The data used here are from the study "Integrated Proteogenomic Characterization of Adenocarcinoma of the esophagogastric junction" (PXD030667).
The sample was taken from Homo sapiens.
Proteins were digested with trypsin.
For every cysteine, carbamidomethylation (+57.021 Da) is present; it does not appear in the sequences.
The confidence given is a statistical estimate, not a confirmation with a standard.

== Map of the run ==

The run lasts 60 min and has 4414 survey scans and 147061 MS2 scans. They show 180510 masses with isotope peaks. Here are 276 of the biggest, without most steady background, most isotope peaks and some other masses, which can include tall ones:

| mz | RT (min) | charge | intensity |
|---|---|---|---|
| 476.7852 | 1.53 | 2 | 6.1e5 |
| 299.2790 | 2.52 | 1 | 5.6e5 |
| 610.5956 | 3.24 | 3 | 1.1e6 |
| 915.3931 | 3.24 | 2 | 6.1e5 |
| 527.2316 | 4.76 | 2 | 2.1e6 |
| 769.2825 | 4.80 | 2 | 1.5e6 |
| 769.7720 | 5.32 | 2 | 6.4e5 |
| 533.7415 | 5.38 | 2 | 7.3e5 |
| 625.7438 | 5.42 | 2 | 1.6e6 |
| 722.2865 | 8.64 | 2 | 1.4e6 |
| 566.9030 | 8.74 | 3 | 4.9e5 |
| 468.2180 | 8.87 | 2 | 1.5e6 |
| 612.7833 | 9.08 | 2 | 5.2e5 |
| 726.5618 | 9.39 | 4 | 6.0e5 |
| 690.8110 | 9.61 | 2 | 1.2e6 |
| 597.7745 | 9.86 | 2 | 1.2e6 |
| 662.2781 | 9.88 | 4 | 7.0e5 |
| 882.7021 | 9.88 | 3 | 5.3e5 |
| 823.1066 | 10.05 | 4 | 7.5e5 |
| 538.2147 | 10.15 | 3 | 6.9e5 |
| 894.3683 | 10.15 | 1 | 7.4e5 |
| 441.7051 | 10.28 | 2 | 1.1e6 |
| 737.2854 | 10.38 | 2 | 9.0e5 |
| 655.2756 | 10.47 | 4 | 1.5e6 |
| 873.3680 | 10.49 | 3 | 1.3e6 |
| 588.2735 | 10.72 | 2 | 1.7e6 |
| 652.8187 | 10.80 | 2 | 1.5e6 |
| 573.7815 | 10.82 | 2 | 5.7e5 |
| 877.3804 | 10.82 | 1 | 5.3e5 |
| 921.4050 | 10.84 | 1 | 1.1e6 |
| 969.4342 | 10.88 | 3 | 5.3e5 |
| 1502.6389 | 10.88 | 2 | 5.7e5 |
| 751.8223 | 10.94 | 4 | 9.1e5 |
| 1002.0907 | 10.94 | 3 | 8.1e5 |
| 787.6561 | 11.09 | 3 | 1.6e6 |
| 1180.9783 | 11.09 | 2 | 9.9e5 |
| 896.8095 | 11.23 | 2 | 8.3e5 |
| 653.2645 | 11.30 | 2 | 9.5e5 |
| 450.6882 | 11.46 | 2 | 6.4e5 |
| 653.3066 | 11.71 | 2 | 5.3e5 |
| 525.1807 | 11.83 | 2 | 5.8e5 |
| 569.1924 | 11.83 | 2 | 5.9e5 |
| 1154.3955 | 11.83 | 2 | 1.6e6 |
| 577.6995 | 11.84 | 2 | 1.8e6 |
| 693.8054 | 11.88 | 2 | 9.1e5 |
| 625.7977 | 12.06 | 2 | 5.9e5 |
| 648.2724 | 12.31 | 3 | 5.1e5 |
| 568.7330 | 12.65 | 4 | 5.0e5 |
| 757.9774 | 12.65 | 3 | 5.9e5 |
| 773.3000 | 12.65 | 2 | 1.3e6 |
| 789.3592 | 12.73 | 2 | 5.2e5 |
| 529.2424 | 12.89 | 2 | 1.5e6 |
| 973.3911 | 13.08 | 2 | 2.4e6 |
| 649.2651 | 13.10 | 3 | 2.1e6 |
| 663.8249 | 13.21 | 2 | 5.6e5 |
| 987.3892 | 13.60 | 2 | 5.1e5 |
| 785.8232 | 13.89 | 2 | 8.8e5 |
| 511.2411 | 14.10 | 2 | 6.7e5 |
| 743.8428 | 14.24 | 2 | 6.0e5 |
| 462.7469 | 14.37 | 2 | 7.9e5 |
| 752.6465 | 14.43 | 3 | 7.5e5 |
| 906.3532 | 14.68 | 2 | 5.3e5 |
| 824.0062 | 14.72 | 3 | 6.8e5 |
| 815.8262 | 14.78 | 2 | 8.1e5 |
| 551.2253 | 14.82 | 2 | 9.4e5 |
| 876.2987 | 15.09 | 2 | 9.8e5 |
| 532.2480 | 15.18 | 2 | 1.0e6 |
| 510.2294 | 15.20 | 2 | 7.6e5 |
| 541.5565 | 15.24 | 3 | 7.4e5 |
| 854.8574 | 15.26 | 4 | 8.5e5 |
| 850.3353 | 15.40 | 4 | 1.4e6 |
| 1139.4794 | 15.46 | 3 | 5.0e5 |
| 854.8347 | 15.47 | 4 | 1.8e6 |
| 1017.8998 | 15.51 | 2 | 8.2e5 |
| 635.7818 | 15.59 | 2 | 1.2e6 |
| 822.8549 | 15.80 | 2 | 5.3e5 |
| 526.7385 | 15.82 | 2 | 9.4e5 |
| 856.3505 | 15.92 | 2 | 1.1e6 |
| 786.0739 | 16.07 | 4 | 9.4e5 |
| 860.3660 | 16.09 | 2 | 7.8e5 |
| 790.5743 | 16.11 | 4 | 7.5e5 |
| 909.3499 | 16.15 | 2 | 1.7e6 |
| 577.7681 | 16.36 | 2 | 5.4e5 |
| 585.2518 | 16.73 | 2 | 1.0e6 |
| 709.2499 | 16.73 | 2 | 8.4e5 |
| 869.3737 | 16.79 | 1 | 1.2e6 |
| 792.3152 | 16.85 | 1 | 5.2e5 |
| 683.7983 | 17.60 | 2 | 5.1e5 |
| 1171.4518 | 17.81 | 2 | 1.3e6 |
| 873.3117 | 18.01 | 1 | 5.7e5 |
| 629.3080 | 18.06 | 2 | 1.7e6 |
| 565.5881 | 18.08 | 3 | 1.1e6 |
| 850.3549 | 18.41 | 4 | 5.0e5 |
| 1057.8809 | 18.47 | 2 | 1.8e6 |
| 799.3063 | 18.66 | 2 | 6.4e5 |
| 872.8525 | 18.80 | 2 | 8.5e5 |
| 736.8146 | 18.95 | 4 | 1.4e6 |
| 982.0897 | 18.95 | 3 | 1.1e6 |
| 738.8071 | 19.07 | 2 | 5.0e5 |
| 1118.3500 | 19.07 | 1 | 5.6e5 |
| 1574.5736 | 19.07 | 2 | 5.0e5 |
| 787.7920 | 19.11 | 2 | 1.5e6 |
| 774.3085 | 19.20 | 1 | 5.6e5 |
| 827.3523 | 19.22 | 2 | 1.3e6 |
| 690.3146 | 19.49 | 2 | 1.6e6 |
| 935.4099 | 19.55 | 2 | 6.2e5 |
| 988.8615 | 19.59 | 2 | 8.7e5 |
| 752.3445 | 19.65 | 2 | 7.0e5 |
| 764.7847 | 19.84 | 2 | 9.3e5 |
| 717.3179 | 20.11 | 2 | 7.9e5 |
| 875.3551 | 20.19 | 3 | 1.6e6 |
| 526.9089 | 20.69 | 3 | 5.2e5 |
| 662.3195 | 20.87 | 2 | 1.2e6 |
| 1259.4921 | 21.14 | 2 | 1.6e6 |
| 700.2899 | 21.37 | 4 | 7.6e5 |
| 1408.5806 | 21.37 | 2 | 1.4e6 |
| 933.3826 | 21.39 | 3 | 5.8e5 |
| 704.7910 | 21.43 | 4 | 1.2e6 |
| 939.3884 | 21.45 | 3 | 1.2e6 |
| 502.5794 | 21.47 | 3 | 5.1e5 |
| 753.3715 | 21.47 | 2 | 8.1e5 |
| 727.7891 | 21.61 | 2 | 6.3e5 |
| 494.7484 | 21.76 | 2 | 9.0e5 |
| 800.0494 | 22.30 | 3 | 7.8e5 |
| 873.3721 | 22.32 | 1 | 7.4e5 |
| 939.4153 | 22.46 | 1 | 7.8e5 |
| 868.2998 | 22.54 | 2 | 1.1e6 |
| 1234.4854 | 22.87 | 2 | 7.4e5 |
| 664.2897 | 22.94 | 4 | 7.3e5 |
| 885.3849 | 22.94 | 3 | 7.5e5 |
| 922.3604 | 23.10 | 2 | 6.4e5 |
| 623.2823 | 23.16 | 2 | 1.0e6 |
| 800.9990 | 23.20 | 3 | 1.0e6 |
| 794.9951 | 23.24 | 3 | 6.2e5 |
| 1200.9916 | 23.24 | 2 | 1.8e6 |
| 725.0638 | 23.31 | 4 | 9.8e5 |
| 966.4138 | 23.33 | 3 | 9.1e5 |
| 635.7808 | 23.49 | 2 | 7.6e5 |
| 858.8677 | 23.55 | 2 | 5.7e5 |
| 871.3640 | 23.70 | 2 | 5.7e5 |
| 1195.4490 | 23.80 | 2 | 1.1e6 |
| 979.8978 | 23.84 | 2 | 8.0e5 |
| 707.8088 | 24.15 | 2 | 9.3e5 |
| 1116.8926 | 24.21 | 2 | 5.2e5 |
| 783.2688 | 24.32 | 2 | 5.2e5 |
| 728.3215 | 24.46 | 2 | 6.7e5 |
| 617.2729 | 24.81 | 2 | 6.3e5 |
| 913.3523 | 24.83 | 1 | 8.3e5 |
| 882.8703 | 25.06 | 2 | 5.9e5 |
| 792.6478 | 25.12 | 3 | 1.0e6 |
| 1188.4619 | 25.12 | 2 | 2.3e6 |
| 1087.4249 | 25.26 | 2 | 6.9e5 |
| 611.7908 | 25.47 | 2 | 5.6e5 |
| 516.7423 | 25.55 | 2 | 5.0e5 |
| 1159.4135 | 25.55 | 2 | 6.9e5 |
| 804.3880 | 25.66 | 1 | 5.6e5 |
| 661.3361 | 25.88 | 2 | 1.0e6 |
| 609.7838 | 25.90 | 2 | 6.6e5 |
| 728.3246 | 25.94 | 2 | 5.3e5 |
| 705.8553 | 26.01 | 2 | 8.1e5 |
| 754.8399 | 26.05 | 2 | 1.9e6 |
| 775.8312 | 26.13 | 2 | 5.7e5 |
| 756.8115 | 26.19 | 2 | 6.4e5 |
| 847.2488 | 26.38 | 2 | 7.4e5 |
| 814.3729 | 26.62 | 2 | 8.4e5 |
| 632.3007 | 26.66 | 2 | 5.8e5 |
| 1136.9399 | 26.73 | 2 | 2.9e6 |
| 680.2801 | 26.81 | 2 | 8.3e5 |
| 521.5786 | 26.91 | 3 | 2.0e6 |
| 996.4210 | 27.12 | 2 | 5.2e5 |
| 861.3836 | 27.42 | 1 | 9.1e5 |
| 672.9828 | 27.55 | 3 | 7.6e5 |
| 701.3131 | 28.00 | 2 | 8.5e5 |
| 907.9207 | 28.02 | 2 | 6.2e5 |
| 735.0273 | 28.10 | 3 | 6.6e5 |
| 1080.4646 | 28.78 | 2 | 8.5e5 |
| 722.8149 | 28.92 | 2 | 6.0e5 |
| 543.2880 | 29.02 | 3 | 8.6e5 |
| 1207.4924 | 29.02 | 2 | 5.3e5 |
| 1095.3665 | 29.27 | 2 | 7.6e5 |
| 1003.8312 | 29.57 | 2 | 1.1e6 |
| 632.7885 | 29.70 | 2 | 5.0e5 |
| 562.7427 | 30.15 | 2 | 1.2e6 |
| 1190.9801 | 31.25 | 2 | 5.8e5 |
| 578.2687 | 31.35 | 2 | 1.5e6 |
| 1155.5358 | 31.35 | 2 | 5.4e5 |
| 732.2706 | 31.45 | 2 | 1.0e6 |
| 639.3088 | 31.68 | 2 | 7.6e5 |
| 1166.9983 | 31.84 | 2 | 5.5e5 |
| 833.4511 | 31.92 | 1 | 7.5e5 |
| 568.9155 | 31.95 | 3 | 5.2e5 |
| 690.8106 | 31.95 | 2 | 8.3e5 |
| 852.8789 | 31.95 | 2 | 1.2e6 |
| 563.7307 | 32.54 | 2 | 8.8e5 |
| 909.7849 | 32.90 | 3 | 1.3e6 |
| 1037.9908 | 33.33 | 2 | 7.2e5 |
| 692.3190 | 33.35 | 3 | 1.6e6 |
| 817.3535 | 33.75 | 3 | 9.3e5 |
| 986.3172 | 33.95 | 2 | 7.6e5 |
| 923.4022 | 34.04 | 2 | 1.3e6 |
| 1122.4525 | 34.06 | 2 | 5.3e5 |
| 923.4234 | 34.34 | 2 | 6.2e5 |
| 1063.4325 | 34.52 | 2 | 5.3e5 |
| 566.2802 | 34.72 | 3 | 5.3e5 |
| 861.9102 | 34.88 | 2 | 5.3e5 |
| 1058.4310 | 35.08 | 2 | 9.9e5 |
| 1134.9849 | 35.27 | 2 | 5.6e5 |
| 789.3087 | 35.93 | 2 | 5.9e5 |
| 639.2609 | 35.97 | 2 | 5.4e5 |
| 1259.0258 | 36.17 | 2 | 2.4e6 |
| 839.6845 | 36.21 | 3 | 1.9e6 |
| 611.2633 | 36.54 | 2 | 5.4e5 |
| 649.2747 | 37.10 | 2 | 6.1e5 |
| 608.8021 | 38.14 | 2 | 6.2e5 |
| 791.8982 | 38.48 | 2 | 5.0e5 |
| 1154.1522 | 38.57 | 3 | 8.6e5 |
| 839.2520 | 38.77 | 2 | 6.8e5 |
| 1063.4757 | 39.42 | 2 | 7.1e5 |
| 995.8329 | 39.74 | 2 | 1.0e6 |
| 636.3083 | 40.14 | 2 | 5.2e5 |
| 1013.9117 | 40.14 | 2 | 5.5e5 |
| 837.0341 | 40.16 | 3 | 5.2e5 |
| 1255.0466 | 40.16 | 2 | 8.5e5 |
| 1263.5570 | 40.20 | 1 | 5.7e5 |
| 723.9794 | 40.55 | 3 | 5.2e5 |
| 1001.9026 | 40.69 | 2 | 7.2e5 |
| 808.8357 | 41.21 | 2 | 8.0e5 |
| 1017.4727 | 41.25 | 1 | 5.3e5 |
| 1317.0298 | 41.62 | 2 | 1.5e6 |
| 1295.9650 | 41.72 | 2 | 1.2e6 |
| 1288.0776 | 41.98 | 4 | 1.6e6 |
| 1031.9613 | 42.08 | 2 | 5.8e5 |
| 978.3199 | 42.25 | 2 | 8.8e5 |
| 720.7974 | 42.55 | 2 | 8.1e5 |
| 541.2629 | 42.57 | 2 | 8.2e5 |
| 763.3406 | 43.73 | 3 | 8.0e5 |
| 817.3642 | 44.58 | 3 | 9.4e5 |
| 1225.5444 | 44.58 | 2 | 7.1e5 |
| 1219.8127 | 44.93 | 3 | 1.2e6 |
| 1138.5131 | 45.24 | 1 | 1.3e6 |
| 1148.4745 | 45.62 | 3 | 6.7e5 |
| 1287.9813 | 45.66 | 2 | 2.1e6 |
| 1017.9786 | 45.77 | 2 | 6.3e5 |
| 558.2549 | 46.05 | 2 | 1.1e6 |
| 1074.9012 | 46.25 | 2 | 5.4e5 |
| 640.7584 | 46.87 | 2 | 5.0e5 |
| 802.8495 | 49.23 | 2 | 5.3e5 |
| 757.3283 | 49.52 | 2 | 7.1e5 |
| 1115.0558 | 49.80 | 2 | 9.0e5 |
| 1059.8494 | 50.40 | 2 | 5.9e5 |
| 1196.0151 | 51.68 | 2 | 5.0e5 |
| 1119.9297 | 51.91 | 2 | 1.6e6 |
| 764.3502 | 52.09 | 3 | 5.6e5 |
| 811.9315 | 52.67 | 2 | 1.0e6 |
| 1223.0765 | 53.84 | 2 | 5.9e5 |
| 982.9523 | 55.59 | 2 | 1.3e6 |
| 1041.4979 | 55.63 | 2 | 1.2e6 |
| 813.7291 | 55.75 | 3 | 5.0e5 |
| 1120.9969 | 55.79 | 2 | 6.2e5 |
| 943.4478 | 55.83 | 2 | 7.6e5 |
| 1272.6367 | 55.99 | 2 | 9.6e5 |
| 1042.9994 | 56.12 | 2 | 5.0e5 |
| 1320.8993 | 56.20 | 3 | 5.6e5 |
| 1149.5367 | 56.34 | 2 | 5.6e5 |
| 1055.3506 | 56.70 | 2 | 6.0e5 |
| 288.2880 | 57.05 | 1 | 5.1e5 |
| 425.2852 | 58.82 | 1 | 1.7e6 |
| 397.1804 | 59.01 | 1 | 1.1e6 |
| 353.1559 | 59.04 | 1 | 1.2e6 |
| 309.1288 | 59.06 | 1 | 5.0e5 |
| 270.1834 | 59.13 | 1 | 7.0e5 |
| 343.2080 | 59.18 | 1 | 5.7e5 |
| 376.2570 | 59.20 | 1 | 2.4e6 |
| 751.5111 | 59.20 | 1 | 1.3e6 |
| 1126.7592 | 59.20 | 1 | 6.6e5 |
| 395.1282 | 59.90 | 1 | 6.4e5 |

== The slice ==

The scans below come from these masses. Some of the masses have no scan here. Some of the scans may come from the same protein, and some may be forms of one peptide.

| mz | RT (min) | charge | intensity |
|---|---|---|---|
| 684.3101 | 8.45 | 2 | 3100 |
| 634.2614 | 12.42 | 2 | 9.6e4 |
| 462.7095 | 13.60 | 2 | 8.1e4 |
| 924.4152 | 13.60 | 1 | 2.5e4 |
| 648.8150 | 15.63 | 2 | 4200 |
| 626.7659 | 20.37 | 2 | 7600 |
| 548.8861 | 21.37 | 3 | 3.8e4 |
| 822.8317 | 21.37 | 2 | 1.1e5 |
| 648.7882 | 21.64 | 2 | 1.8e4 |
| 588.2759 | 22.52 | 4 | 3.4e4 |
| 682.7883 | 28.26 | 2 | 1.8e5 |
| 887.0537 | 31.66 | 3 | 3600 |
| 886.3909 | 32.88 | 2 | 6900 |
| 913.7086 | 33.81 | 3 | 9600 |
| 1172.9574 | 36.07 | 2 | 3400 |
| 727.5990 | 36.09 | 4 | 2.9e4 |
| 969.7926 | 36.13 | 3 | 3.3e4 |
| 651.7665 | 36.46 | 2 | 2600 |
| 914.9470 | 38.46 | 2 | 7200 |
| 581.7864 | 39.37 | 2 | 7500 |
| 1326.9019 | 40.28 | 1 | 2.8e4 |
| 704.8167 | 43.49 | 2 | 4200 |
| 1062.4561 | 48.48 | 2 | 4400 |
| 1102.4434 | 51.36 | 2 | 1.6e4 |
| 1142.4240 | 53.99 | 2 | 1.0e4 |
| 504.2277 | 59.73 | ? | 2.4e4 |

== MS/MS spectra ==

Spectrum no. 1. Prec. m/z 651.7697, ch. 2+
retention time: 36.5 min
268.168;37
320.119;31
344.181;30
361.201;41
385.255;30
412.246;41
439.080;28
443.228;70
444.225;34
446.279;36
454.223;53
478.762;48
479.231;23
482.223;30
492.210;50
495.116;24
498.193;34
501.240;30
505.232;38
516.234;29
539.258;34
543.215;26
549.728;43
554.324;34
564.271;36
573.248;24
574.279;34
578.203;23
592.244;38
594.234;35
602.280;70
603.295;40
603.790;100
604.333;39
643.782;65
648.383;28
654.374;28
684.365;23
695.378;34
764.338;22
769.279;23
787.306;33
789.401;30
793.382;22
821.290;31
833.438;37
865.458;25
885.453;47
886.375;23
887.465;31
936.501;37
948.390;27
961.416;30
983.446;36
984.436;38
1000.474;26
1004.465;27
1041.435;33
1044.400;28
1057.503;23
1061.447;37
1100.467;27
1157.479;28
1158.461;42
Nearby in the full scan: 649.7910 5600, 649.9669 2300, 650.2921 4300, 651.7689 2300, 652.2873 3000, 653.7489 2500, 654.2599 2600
Sequence: FGDPVVQS(+79.97)DMK
Assignment confidence: almost certain
Ion assignments: 443.228: y8-H3PO4^2; 492.210: y8^2; 885.453: y8-H3PO4; 549.728: y9^2; 983.446: y8; 787.306: y6; 320.119: b3; 1000.474: y9-H3PO4; 886.375: y7; 1057.503: y10-H3PO4

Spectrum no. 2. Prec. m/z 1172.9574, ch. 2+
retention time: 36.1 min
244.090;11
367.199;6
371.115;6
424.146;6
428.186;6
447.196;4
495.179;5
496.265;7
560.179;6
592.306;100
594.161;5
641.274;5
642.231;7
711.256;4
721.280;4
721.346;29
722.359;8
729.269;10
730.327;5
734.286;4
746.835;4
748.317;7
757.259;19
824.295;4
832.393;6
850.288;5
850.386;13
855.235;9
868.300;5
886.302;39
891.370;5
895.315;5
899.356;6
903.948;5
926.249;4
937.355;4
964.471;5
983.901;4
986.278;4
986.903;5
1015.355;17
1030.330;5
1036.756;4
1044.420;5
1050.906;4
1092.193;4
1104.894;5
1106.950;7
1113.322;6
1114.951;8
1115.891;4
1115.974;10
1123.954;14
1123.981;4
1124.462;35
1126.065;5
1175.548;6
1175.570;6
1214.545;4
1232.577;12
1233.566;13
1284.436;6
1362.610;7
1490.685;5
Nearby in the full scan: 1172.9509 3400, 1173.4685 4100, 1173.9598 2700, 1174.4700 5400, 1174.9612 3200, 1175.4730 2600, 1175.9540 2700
Sequence: DEEGES(+79.97)GAEEGPDLEEPGAGYK
Assignment confidence: almost certain
Ion assignments: 592.306: y6; 886.302: b9-H3PO4; 1124.462: parent-H3PO4^2+i; 721.346: y7; 757.259: b8-H3PO4; 1015.355: b10-H3PO4; 1123.954: parent-H3PO4^2; 850.386: y8; 1232.577: y12; 855.235: b8; 1113.322: b10; 560.179: b5; 1284.436: b13-H3PO4; 367.199: y3; 832.393: y8-H2O; 1175.548: y11; 1050.906: y20^2; 1214.545: y12-H2O

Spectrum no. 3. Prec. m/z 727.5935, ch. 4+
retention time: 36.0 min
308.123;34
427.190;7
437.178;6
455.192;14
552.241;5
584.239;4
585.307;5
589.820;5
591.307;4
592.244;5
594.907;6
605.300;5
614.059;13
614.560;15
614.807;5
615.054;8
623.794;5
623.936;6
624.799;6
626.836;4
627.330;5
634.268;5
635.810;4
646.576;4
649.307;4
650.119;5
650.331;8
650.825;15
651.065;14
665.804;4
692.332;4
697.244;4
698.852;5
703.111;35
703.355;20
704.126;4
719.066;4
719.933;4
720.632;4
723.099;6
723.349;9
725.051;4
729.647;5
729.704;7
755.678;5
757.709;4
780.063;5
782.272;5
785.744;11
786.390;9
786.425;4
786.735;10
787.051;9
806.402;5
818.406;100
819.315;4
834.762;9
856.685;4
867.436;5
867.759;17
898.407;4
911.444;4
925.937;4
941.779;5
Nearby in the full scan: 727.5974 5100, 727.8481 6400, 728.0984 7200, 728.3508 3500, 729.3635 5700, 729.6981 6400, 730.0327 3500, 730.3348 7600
Sequence: SGYFPSSSVKPCPVDGRPPISRPPS(+79.97)R
Assignment confidence: less likely
Next best: SGYFPSSSVKPCPVDGRPPIS(+79.97)RPPSR - less likely; SGYFPSS(+79.97)SVKPCPVDGRPPISRPPSR - less likely; SGYFPS(+79.97)SSVKPCPVDGRPPISRPPSR - less likely
Ion assignments (first sequence): 818.406: y22^3; 703.111: parent-H3PO4^4; 308.123: b3; 650.825: y23^4; 455.192: b4; 723.349: parent-NH3^4; 650.331: y11^2; 437.178: b4-H2O; 723.099: parent-H2O^4; 552.241: b5; 867.436: y23^3; 698.852: y12-H2O^2; 692.332: y5; 649.307: b12^2; 911.444: b17^2; 925.937: y16-NH3^2

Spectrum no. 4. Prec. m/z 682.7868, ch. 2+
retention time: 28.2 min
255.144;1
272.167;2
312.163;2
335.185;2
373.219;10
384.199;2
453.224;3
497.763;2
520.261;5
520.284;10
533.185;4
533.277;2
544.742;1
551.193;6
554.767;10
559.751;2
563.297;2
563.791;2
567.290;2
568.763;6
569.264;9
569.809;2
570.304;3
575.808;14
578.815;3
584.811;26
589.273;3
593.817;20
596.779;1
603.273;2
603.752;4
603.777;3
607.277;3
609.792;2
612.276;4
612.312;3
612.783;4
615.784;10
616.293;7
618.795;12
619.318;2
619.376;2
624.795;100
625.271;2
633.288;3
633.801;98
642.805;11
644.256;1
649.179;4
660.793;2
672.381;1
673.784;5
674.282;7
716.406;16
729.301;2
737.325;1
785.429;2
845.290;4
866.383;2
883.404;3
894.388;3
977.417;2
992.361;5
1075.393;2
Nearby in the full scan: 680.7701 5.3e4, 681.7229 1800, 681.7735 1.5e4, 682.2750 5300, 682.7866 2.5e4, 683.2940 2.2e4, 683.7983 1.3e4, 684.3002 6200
Sequence: ASS(+79.97)RS(+79.97)PVFTPR
Assignment confidence: highly likely
Ion assignments: 633.801: parent-H3PO4^2; 716.406: y6; 520.284: y4; 373.219: y3; 554.767: y9-H3PO4^2; 674.282: parent-NH3^2; 551.193: b5-H3PO4; 992.361: b8; 673.784: parent-H2O^2; 520.261: y8^2; 845.290: b7; 649.179: b5; 603.752: y9^2; 894.388: b8-H3PO4; 883.404: y7; 272.167: y2; 866.383: y7-NH3; 785.429: y7-H3PO4; 1075.393: b9-H2O; 384.199: b4-H3PO4; 255.144: y2-NH3

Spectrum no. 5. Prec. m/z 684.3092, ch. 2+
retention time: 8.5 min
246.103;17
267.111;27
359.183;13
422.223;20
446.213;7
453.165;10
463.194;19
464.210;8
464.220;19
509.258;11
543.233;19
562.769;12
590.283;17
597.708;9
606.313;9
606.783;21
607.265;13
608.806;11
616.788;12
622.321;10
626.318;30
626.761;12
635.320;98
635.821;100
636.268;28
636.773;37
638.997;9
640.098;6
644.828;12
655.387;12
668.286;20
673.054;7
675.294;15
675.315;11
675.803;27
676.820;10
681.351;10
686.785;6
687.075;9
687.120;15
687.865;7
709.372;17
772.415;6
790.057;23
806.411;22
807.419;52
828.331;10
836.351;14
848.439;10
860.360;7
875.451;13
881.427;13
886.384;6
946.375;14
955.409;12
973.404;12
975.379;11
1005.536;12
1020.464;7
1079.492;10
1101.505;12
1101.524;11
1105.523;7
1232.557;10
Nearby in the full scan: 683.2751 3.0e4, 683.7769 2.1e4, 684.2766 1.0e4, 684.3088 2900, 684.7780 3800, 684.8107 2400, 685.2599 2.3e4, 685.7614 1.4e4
Sequence: HEKS(+79.97)PSLSSSTK
Assignment confidence: highly likely
Next best: HEKSPS(+79.97)LSSSTK - less likely
Ion assignments (first sequence): 635.821: parent-H3PO4^2+i; 635.320: parent-H3PO4^2; 267.111: b2; 675.803: parent-NH3^2; 806.411: y8; 606.783: y11-H2O^2; 422.223: y4; 464.220: b4-H3PO4; 709.372: y7; 607.265: y11-NH3^2; 875.451: y9-H3PO4; 955.409: y9-H2O; 675.315: parent-H2O^2; 1101.524: y10; 509.258: y5; 848.439: b8-H3PO4

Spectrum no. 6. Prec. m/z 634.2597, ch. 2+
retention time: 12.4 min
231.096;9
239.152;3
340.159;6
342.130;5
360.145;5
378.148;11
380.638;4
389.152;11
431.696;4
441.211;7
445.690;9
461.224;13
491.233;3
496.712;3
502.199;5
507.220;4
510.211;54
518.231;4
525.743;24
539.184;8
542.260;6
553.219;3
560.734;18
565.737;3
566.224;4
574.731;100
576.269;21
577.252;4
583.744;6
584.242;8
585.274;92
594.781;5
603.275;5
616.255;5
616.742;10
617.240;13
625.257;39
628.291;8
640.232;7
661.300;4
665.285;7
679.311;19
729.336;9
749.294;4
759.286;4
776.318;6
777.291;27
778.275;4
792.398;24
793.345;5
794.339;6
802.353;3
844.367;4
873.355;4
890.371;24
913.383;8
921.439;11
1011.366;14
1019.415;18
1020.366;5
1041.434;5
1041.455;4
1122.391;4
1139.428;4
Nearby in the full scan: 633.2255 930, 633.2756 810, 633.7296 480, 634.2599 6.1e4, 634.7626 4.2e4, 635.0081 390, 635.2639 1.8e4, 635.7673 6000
Sequence: KQS(+79.97)DTHLEET
Assignment confidence: almost certain
Ion assignments: 574.731: b9^2; 585.274: parent-H3PO4^2; 510.211: b8^2; 625.257: parent-H2O^2; 777.291: b6; 890.371: b7; 525.743: b9-H3PO4^2; 792.398: b7-H3PO4; 679.311: b6-H3PO4; 1019.415: b8; 1011.366: y8; 461.224: b8-H3PO4^2; 378.148: y3; 921.439: b8-H3PO4; 389.152: b6^2; 729.336: y6; 445.690: b7^2; 231.096: y2-H2O; 539.184: b4; 913.383: y8-H3PO4; 628.291: y5; 441.211: b4-H3PO4; 640.232: b5; 340.159: b6-H3PO4^2; 542.260: b5-H3PO4; 1122.391: y9-NH3; 1139.428: y9; 1041.455: y9-H3PO4; 844.367: y7; 759.286: b6-H2O; 873.355: b7-NH3; 380.638: b6-NH3^2; 749.294: a6; 566.224: b9-NH3^2; 239.152: b2-H2O; 491.233: y4

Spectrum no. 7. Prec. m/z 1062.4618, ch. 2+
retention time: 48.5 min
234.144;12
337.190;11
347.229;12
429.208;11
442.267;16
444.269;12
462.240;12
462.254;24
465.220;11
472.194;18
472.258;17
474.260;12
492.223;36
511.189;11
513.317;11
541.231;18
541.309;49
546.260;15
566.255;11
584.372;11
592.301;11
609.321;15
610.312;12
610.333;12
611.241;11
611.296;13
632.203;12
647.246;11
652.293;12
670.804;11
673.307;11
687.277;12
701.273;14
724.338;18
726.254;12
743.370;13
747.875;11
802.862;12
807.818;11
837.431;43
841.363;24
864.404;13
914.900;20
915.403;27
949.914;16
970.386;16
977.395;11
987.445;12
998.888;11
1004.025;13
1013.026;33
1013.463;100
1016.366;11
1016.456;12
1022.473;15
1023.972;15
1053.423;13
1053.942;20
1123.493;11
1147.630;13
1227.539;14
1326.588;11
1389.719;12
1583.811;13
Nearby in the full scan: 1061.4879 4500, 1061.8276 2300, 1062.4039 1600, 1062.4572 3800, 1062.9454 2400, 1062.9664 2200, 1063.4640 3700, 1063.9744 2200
Sequence: KS(+79.97)PVFSDEDSDLDFDISK
Assignment confidence: highly likely
Ion assignments: 1013.463: parent-H3PO4^2; 541.309: b5-H3PO4; 837.431: y7; 492.223: b4; 915.403: y16^2+i; 462.254: y4; 1053.942: parent-NH3^2; 914.900: y16^2; 724.338: y6; 970.386: b8; 1022.473: y9-NH3; 609.321: y5; 743.370: b7-H3PO4; 987.445: b9-H3PO4; 234.144: y2; 347.229: y3; 511.189: internal-S(+79.97)PVF; 592.301: y5-NH3

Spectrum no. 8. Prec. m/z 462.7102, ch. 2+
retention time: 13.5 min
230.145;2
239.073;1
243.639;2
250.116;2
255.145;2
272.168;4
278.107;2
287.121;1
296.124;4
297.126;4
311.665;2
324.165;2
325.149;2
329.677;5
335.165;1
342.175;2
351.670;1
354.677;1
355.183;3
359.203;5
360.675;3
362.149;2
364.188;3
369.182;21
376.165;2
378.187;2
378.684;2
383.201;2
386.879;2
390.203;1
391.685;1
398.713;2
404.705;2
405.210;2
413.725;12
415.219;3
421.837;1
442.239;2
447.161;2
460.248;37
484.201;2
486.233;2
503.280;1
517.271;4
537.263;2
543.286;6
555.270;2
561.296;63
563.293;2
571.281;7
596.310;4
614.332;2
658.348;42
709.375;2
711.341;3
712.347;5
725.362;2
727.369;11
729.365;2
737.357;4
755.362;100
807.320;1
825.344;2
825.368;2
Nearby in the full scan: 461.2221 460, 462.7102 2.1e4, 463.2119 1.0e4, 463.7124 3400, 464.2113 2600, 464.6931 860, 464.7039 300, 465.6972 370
Sequence: VS(+79.97)PTTSPR
Assignment confidence: almost certain
Ion assignments: 561.296: y5; 658.348: y6; 460.248: y4; 413.725: parent-H3PO4^2; 727.369: y7-H3PO4; 543.286: y5-H2O; 329.677: y6^2; 359.203: y3; 272.168: y2; 364.188: y7-H3PO4^2; 825.344: y7; 442.239: y4-H2O; 255.145: y2-NH3; 555.270: b6-H3PO4; 447.161: b4-H2O; 342.175: y3-NH3

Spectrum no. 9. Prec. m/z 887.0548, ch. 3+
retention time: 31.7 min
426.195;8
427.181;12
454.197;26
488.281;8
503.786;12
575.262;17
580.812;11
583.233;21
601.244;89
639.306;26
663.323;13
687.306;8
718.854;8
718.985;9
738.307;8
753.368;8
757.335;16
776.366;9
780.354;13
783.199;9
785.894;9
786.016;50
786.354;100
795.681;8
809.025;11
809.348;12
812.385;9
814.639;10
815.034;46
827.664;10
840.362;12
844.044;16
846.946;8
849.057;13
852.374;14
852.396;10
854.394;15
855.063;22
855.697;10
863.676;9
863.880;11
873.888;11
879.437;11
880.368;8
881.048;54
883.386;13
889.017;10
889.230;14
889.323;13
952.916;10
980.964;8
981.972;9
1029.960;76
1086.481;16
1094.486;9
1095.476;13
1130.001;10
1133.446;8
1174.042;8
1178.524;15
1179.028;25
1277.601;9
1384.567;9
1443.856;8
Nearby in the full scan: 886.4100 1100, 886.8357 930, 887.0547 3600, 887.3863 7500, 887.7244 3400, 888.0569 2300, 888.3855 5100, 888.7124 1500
Sequence: ESSPAEPSQAGAYDRLS(+79.97)PHHWEK
Assignment confidence: about even
Next best: ESSPAEPSQAGAY(+79.97)DRLSPHHWEK - less likely
Ion assignments (first sequence): 786.354: y20^3+i; 601.244: b6; 1029.960: y17^2; 881.048: parent-H2O^3; 786.016: y20^3; 815.034: y21^3; 454.197: b5-H2O; 1179.028: y20^2+i; 583.233: b6-H2O; 844.044: y22^3; 1178.524: y20^2; 854.394: parent-H3PO4^3; 873.888: y14^2; 1130.001: y19^2; 1094.486: y18^2; 980.964: y17-H3PO4^2

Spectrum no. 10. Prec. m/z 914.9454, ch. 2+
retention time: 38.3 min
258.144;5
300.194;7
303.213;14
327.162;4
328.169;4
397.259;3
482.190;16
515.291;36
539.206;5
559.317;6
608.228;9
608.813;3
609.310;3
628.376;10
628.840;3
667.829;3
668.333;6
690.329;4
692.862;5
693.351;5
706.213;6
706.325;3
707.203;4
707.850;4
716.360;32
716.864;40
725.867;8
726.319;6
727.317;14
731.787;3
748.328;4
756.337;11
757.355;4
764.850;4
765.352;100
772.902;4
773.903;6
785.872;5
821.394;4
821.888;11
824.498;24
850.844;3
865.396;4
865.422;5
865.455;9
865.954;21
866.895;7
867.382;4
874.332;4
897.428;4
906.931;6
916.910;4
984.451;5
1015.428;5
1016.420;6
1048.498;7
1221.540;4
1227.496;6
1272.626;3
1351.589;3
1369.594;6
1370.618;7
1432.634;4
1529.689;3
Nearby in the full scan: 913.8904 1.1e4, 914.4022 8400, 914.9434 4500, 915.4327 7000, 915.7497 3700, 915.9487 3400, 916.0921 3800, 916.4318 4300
Sequence: SAVSIGGGNTSAVS(+79.97)PSSIR selected as M+2
Assignment confidence: more likely than not
Next best: SVLPPDGNGS(+79.97)PVLPDKR selected as M+1 - less likely
Ion assignments (first sequence): 515.291: b6; 727.317: y6+i; 726.319: y6; 559.317: y5; 1369.594: y14; 692.862: y15-H3PO4^2; 258.144: b3; 327.162: b4-H2O; 1351.589: y14-H2O

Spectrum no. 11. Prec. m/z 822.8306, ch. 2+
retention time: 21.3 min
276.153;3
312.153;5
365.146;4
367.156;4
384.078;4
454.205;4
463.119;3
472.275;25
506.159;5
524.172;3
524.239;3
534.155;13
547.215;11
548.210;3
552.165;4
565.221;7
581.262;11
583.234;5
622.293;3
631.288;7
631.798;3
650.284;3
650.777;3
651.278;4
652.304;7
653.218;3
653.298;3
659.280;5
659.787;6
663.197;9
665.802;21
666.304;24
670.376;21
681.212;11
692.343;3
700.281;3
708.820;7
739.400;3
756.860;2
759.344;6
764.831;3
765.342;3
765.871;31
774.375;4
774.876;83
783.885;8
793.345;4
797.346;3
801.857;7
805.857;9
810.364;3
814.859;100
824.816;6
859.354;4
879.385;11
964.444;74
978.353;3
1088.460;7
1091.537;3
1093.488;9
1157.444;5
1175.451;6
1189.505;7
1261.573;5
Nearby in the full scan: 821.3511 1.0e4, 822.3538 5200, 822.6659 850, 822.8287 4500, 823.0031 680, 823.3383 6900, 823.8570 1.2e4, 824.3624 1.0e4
Sequence: ESS(+79.97)PAEPSQAGAYDR
Assignment confidence: highly likely
Ion assignments: 964.444: y9; 666.304: y13-H3PO4^2+i; 665.802: y13-H3PO4^2; 534.155: b5-H2O; 681.212: b6; 581.262: y5; 663.197: b6-H2O; 1093.488: y10; 631.288: y12^2; 652.304: y6; 583.234: b6-H3PO4; 1261.573: y12; 552.165: b5; 384.078: b3; 653.218: a6; 463.119: b4-H2O; 524.239: y4; 622.293: y12-H2O^2; 524.172: a5

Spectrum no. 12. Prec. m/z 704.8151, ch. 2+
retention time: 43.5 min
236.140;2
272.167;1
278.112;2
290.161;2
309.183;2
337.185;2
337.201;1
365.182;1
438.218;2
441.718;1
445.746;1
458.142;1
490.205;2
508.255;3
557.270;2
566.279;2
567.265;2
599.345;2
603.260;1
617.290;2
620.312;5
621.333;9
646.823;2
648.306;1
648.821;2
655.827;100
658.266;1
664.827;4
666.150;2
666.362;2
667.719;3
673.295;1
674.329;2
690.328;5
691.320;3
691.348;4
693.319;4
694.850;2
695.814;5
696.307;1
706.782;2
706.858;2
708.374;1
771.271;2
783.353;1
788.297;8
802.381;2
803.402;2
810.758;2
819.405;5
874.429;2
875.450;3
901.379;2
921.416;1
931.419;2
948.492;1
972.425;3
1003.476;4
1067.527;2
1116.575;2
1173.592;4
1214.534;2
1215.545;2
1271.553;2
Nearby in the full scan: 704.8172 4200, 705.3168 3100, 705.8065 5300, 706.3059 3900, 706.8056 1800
Sequence: HGLEAISIMDS(+79.97)R
Assignment confidence: almost certain
Ion assignments: 655.827: parent-H3PO4^2; 621.333: b6; 788.297: y6; 690.328: y6-H3PO4; 695.814: parent-H2O^2; 1173.592: y11-H3PO4; 1003.476: y9-H3PO4; 508.255: b5; 972.425: y8; 1116.575: y10-H3PO4; 1215.545: y10+i; 874.429: y8-H3PO4; 1271.553: y11; 490.205: y4-H3PO4; 803.402: y7-H3PO4; 901.379: y7; 1214.534: y10; 1067.527: b10; 290.161: b3-H2O; 771.271: y6-NH3; 708.374: b7; 696.307: parent-NH3^2

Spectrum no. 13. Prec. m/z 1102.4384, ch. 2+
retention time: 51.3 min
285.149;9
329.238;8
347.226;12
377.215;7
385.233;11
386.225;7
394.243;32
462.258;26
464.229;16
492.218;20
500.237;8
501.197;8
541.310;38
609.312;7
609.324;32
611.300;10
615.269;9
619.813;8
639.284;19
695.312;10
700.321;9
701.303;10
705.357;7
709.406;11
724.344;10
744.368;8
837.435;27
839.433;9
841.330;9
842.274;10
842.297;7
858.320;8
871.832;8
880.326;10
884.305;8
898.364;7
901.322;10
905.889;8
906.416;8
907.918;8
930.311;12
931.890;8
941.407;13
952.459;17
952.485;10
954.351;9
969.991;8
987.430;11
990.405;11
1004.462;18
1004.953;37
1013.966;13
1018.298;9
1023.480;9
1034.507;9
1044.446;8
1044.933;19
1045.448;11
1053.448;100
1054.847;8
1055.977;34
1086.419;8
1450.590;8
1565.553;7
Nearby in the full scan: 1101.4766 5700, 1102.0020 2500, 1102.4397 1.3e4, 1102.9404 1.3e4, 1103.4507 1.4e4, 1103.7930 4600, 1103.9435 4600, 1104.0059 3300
Compared with scan 7, this peptide measures about 79.95 Da heavier. The peaks in common include that scan's b4, y3, y4, y5, y6 and y7.
Sequence: KS(+79.97)PVFSDEDS(+79.97)DLDFDISK
Assignment confidence: highly likely
Next best: KS(+79.97)PVFS(+79.97)DEDSDLDFDISK - less likely
Ion assignments (first sequence): 1053.448: parent-H3PO4^2; 541.310: b5-H3PO4; 609.324: y5; 394.243: b4-H3PO4; 837.435: y7; 462.258: y4; 492.218: b4; 639.284: b5; 952.459: y8; 464.229: a4; 347.226: y3; 987.430: b9-H3PO4; 880.326: b15-H3PO4^2; 724.344: y6; 871.832: b14^2; 905.889: y16-H3PO4^2

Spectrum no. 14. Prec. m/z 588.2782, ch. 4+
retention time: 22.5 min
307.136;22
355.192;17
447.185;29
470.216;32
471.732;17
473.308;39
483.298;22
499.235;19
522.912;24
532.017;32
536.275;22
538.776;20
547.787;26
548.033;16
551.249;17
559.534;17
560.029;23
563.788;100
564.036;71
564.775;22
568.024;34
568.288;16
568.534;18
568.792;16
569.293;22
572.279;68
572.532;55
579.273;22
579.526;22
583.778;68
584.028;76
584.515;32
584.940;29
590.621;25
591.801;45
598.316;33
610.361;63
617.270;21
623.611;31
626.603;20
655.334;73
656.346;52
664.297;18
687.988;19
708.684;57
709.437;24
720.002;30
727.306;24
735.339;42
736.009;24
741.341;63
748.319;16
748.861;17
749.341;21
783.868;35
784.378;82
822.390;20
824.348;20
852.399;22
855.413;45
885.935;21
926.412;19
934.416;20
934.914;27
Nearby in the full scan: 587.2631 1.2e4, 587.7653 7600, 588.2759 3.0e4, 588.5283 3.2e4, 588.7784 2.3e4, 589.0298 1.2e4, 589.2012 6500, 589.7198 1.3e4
Sequence: not identified

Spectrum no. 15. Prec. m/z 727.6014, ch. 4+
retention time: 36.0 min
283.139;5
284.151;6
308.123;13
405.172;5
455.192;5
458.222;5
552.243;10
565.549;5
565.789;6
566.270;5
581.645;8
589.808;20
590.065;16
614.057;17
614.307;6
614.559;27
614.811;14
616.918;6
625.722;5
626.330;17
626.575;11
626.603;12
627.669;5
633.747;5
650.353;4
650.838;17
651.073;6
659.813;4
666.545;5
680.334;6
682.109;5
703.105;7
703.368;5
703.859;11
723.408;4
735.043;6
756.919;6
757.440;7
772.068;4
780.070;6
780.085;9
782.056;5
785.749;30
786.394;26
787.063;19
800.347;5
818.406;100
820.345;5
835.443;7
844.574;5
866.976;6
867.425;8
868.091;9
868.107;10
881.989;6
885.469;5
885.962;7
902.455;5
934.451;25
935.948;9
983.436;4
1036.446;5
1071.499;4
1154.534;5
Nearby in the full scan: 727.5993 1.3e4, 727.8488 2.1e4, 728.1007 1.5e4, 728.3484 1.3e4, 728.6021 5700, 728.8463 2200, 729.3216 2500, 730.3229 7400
Sequence: SGYFPSSSVKPCPVDGRPPISRPPS(+79.97)R
Assignment confidence: less likely
Next best: SGYFPSSSVKPCPVDGRPPIS(+79.97)RPPSR - less likely
Ion assignments (first sequence): 818.406: y22^3; 934.451: y16^2; 308.123: b3; 552.243: b5; 867.425: y23^3; 703.105: parent-H3PO4^4; 756.919: y14-H3PO4^2; 458.222: internal-PSSSV; 885.469: y16-H3PO4^2; 455.192: b4

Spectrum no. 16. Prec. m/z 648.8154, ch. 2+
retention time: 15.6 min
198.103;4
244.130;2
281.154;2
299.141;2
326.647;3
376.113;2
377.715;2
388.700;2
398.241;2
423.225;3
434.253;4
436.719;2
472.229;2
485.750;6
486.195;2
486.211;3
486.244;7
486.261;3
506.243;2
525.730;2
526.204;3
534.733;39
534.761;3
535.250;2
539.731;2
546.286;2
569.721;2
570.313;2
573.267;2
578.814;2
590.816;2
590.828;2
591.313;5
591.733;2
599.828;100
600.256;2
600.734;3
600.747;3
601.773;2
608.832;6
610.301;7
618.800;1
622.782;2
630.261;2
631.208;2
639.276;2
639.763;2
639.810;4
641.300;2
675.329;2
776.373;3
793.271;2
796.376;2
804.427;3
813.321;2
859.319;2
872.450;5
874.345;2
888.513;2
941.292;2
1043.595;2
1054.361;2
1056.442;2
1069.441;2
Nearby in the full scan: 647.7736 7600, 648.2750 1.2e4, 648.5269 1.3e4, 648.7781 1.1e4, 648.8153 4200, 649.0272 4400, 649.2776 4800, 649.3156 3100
Sequence: GRLS(+79.97)KEEIER
Assignment confidence: highly likely
Ion assignments: 599.828: parent-H3PO4^2; 872.450: y7-H3PO4; 639.810: parent-H2O^2; 675.329: y5; 546.286: y4; 436.719: y7-H3PO4^2

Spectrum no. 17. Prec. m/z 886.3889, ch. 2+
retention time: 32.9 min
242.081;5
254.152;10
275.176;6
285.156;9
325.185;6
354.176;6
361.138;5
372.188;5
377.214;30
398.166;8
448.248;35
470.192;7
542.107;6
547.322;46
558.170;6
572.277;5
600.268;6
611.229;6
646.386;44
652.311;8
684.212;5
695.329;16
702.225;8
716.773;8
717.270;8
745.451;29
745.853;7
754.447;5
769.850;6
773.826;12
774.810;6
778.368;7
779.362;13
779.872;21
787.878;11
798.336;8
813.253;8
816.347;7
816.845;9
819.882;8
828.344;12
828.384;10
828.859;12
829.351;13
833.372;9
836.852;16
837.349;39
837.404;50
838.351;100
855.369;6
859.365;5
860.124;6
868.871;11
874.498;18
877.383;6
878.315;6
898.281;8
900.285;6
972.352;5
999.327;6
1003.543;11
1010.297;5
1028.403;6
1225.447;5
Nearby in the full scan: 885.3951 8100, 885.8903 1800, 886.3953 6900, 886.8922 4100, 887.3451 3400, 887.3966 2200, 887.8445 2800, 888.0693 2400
Sequence: VQGSDS(+79.97)DEEVVVATTR
Assignment confidence: highly likely
Next best: VQGS(+79.97)DSDEEVVVATTR - less likely
Ion assignments (first sequence): 837.404: parent-H3PO4^2; 547.322: y5; 646.386: y6; 448.248: y4; 377.214: y3; 745.451: y7; 874.498: y8; 695.329: y13-H3PO4^2; 836.852: y15^2; 828.344: y15-NH3^2; 787.878: y15-H3PO4^2; 1003.543: y9; 285.156: b3; 898.281: b8; 470.192: b5-NH3; 1028.403: b10-H3PO4; 354.176: b4-H2O; 877.383: parent-H2O^2; 1225.447: b11; 1010.297: b9-NH3; 372.188: b4

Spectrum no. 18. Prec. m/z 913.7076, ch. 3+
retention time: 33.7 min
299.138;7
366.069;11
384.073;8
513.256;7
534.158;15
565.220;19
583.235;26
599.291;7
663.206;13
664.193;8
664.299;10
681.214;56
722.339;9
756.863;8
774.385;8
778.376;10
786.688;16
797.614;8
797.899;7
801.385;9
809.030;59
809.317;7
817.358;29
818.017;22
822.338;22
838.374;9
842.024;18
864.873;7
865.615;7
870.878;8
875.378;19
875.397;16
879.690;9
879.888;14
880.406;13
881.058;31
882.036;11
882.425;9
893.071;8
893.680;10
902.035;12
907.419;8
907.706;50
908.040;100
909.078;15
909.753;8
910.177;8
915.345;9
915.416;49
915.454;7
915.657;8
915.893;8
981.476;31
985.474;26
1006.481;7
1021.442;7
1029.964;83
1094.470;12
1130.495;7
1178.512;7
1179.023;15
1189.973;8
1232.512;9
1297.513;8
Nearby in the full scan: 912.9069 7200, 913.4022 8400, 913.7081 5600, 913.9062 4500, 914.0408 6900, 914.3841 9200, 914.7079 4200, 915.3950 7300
Against scan 11, this peptide measures about 1094.45 Da heavier. The peaks in common include scan 11's b3 and b6. Shifted by that mass, divided by the ion's charge: that scan's y12^2 to 1178.512 (y20^2 here).
Sequence: ESS(+79.97)PAEPSQAGAYDRLS(+79.97)PHHWEK
Assignment confidence: about even
Next best: ESS(+79.97)PAEPSQAGAY(+79.97)DRLSPHHWEK - less likely; ES(+79.97)SPAEPSQAGAYDRLS(+79.97)PHHWEK - less likely
Ion assignments (first sequence): 908.040: parent-NH3^3; 1029.964: y17^2; 681.214: b6; 907.706: parent-H2O^3; 881.058: parent-H3PO4^3; 583.235: b6-H3PO4; 534.158: b5-H2O; 1179.023: y20^2+i; 663.206: b6-H2O; 1094.470: y18^2; 366.069: b3-H2O; 1232.512: b21^2; 838.374: y13^2; 384.073: b3; 1021.442: y17-NH3^2; 1178.512: y20^2; 599.291: y4; 864.873: y14-H2O^2

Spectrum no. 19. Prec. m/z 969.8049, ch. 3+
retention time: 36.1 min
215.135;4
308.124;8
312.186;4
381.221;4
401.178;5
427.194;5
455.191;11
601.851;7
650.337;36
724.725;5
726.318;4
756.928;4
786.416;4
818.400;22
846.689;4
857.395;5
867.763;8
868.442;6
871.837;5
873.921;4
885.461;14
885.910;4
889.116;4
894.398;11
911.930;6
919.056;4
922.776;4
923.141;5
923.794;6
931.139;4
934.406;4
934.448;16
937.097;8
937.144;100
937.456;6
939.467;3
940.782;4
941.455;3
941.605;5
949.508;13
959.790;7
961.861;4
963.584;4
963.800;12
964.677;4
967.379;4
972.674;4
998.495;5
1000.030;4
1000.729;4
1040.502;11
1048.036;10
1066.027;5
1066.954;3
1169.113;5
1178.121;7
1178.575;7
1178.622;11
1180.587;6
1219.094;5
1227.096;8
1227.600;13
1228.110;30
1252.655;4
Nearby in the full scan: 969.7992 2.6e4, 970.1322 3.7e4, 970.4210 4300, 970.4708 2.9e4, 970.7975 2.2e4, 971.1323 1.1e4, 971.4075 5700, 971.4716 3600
Sequence: SGYFPSSSVKPCPVDGRPPISRPPS(+79.97)R
Assignment confidence: about even
Next best: SGYFPSSSVKPCPVDGRPPIS(+79.97)RPPSR - less likely
Ion assignments (first sequence): 937.144: parent-H3PO4^3; 650.337: y11^2; 1228.110: y22^2+2i; 934.448: y16^2; 885.461: y16-H3PO4^2; 1227.600: y22^2+i; 949.508: y17-H3PO4^2; 963.800: parent-H2O^3; 1178.622: y22-H3PO4^2+i; 1040.502: b10; 455.191: b4; 894.398: b9-H2O; 1048.036: y18^2; 308.124: b3; 1227.096: y22^2; 1178.575: y21^2; 1178.121: y22-H3PO4^2; 998.495: y17^2; 427.194: a4; 726.318: b7; 756.928: y14-H3PO4^2; 885.910: y15^2

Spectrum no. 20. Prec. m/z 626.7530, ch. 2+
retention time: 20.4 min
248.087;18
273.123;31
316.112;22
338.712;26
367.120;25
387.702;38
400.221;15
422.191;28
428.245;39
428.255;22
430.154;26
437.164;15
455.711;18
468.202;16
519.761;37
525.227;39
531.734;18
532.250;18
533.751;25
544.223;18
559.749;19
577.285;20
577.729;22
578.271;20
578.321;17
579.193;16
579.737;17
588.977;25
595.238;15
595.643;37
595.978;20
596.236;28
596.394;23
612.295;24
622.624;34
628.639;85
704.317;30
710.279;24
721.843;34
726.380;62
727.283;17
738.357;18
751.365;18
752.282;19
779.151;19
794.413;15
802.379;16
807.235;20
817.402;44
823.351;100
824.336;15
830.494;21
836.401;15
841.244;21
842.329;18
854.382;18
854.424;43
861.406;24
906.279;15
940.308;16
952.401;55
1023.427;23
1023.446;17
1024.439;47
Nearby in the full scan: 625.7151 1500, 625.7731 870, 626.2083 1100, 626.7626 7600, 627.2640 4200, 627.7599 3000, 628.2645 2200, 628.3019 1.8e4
Sequence: NDAELDS(+79.97)PPSK
Assignment confidence: highly likely
Ion assignments: 823.351: y7; 952.401: y8; 854.424: y8-H3PO4; 525.227: b5-H2O; 273.123: a3; 430.154: b4; 710.279: y6; 612.295: y6-H3PO4; 316.112: internal-DAE; 428.255: y4; 1023.446: y9; 727.283: b7-H3PO4; 824.336: b8-H3PO4; 595.238: y5

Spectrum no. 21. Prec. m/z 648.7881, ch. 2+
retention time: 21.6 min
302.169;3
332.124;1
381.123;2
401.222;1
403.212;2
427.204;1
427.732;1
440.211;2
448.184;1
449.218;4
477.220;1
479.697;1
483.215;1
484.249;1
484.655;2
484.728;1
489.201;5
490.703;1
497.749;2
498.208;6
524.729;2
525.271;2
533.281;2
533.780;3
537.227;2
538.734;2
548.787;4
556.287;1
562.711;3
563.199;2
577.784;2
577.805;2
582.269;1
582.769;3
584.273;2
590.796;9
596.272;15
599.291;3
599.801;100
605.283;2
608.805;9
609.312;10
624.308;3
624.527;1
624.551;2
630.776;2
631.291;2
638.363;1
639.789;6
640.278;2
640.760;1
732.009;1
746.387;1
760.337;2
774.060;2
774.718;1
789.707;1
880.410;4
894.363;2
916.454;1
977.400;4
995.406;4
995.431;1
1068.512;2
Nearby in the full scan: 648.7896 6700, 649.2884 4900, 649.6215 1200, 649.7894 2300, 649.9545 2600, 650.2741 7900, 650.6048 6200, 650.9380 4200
Sequence: RGS(+79.97)RPEMTPVS
Assignment confidence: almost certain
Ion assignments: 599.801: parent-H3PO4^2; 596.272: b10^2; 639.789: parent-H2O^2; 498.208: b8^2; 489.201: b8-H2O^2; 449.218: b8-H3PO4^2; 977.400: b8-H2O; 995.406: b8; 302.169: y3; 537.227: b4; 640.278: parent-NH3^2; 497.749: b9-H3PO4^2; 894.363: b7; 403.212: y4; 381.123: b3; 916.454: y8

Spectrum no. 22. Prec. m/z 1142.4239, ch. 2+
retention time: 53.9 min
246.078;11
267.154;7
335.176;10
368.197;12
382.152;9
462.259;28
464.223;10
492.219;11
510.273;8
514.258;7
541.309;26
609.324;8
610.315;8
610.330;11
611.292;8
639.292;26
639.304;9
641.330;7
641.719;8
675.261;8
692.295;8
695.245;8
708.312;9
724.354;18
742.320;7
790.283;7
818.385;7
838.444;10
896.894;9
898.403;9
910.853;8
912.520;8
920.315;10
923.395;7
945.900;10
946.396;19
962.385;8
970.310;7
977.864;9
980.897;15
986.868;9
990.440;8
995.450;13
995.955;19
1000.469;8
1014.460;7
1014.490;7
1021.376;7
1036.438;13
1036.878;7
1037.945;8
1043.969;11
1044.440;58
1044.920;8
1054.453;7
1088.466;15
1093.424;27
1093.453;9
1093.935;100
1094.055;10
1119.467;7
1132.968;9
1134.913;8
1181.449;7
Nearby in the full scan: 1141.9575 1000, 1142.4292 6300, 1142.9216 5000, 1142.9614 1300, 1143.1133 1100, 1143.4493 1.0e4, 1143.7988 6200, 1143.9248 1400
Relative to scan 13, the neutral mass is about 79.97 Da heavier. The peaks in common include that scan's b4, b5, y4, y5 and y6.
Sequence: KS(+79.97)PVFS(+79.97)DEDS(+79.97)DLDFDISK
Assignment confidence: more likely than not
Ion assignments: 462.259: y4; 1093.424: parent-H3PO4^2; 541.309: b5-H3PO4; 639.292: b5; 946.396: y16-H3PO4^2+i; 724.354: y6; 492.219: b4; 920.315: b15-H3PO4^2; 945.900: y16-H3PO4^2; 708.312: b6-H3PO4; 609.324: y5; 1119.467: y9

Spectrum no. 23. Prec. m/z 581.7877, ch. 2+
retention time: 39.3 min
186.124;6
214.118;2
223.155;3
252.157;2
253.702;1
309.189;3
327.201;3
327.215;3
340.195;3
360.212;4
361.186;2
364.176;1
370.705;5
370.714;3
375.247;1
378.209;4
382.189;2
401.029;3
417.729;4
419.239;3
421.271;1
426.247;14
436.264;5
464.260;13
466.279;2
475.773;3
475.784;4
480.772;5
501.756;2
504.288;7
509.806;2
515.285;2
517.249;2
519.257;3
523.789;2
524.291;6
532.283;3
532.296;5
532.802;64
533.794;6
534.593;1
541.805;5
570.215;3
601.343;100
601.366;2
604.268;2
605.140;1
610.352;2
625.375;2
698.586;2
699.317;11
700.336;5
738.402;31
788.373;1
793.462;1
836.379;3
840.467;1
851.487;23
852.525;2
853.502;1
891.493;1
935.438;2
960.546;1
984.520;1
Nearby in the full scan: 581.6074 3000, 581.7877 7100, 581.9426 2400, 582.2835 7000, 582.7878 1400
Sequence: NVIHPFLS(+79.97)R
Assignment confidence: almost certain
Ion assignments: 601.343: y5-H3PO4; 532.802: parent-H3PO4^2; 738.402: y6-H3PO4; 851.487: y7-H3PO4; 426.247: y7-H3PO4^2; 464.260: b4; 699.317: y5; 504.288: y4-H3PO4; 186.124: a2; 436.264: a4; 475.784: y8-H3PO4^2; 836.379: y6; 327.201: b3; 309.189: b3-H2O; 214.118: b2; 382.189: internal-HPF

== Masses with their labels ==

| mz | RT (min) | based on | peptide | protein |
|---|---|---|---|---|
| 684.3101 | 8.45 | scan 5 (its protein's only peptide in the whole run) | HEKS(+79.97)PSLSSSTK (site uncertain) | ZFP37 (rests on one peptide) |
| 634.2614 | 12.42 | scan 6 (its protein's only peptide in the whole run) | KQS(+79.97)DTHLEET | CD274 (rests on one peptide) |
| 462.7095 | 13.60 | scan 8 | VS(+79.97)PTTSPR | GAS2L1 |
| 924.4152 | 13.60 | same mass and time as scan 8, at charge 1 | VS(+79.97)PTTSPR | GAS2L1 |
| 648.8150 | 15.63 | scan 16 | GRLS(+79.97)KEEIER | HSPA1A (or a close relative) |
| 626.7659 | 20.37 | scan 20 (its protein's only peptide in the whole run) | NDAELDS(+79.97)PPSK | ZMYM6 (rests on one peptide) |
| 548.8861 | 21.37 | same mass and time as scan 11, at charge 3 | ESS(+79.97)PAEPSQAGAYDR | ZNF174 |
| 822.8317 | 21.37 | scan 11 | ESS(+79.97)PAEPSQAGAYDR | ZNF174 |
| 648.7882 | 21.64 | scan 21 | RGS(+79.97)RPEMTPVS | GAS2L1 |
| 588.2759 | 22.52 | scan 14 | no label | - |
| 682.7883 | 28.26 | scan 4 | ASS(+79.97)RS(+79.97)PVFTPR | VAV2 |
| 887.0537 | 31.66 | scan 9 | ESSPAEPSQAGAYDRLS(+79.97)PHHWEK (uncertain) | ZNF174, if the peptide is right |
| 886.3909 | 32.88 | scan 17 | VQGSDS(+79.97)DEEVVVATTR (site uncertain) | VARS1 |
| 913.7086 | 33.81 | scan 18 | ESS(+79.97)PAEPSQAGAYDRLS(+79.97)PHHWEK (site uncertain) | ZNF174 |
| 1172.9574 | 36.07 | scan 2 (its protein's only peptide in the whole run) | DEEGES(+79.97)GAEEGPDLEEPGAGYK | HDAC5 (rests on one peptide) |
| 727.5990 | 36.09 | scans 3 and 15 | SGYFPSSSVKPCPVDGRPPISRPPS(+79.97)R (only a guess) | VAV2 (or a close relative), if the peptide is right |
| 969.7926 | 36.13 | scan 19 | SGYFPSSSVKPCPVDGRPPISRPPS(+79.97)R (site uncertain) | VAV2 (or a close relative) |
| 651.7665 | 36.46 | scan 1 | FGDPVVQS(+79.97)DMK | HSPA1A |
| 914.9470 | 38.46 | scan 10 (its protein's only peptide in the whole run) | SAVSIGGGNTSAVS(+79.97)PSSIR selected as M+2 (uncertain) | ZMYM6, if the peptide is right (rests on one peptide) |
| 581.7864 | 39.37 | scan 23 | NVIHPFLS(+79.97)R | VARS1 |
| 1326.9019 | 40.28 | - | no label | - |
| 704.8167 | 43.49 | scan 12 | HGLEAISIMDS(+79.97)R | VARS1 |
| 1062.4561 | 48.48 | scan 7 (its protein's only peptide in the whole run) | KS(+79.97)PVFSDEDSDLDFDISK | MPHOSPH10 (rests on one peptide) |
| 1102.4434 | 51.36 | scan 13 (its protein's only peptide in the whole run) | KS(+79.97)PVFSDEDS(+79.97)DLDFDISK (site uncertain) | MPHOSPH10 (rests on one peptide) |
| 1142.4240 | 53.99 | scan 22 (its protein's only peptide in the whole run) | KS(+79.97)PVFS(+79.97)DEDS(+79.97)DLDFDISK (uncertain) | MPHOSPH10, if the peptide is right (rests on one peptide) |
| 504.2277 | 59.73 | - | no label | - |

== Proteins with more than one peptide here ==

- Scans 1 and 16: 2 peptides of Heat shock 70 kDa protein 1A (HSPA1A, P0DMV8). These scans cover residues 78-88 and 508-517 of its 641 residues. 1 of the peptides could also come from a close relative.
- Scans 4 and 19: 2 peptides of Isoform 3 of Guanine nucleotide exchange factor VAV2 (VAV2, P52735-3). These scans cover residues 629-654 and 767-777 of its 839 residues. 1 of the peptides could also come from a close relative. Scans 3 and 15 may belong here too.
- Scans 8 and 21: 2 peptides of GAS2-like protein 1 (GAS2L1, Q99501). These scans cover residues 296-303 and 314-324 of its 681 residues.
- Scans 11 and 18: 2 peptides of Zinc finger protein 174 (ZNF174, Q15697). These scans cover residues 172-194 of its 407 residues. Scan 9 may belong here too.
- Scans 12, 17 and 23: 3 peptides of Valine--tRNA ligase (VARS1, P26640). These scans cover residues 522-537, 563-571 and 607-618 of its 1264 residues.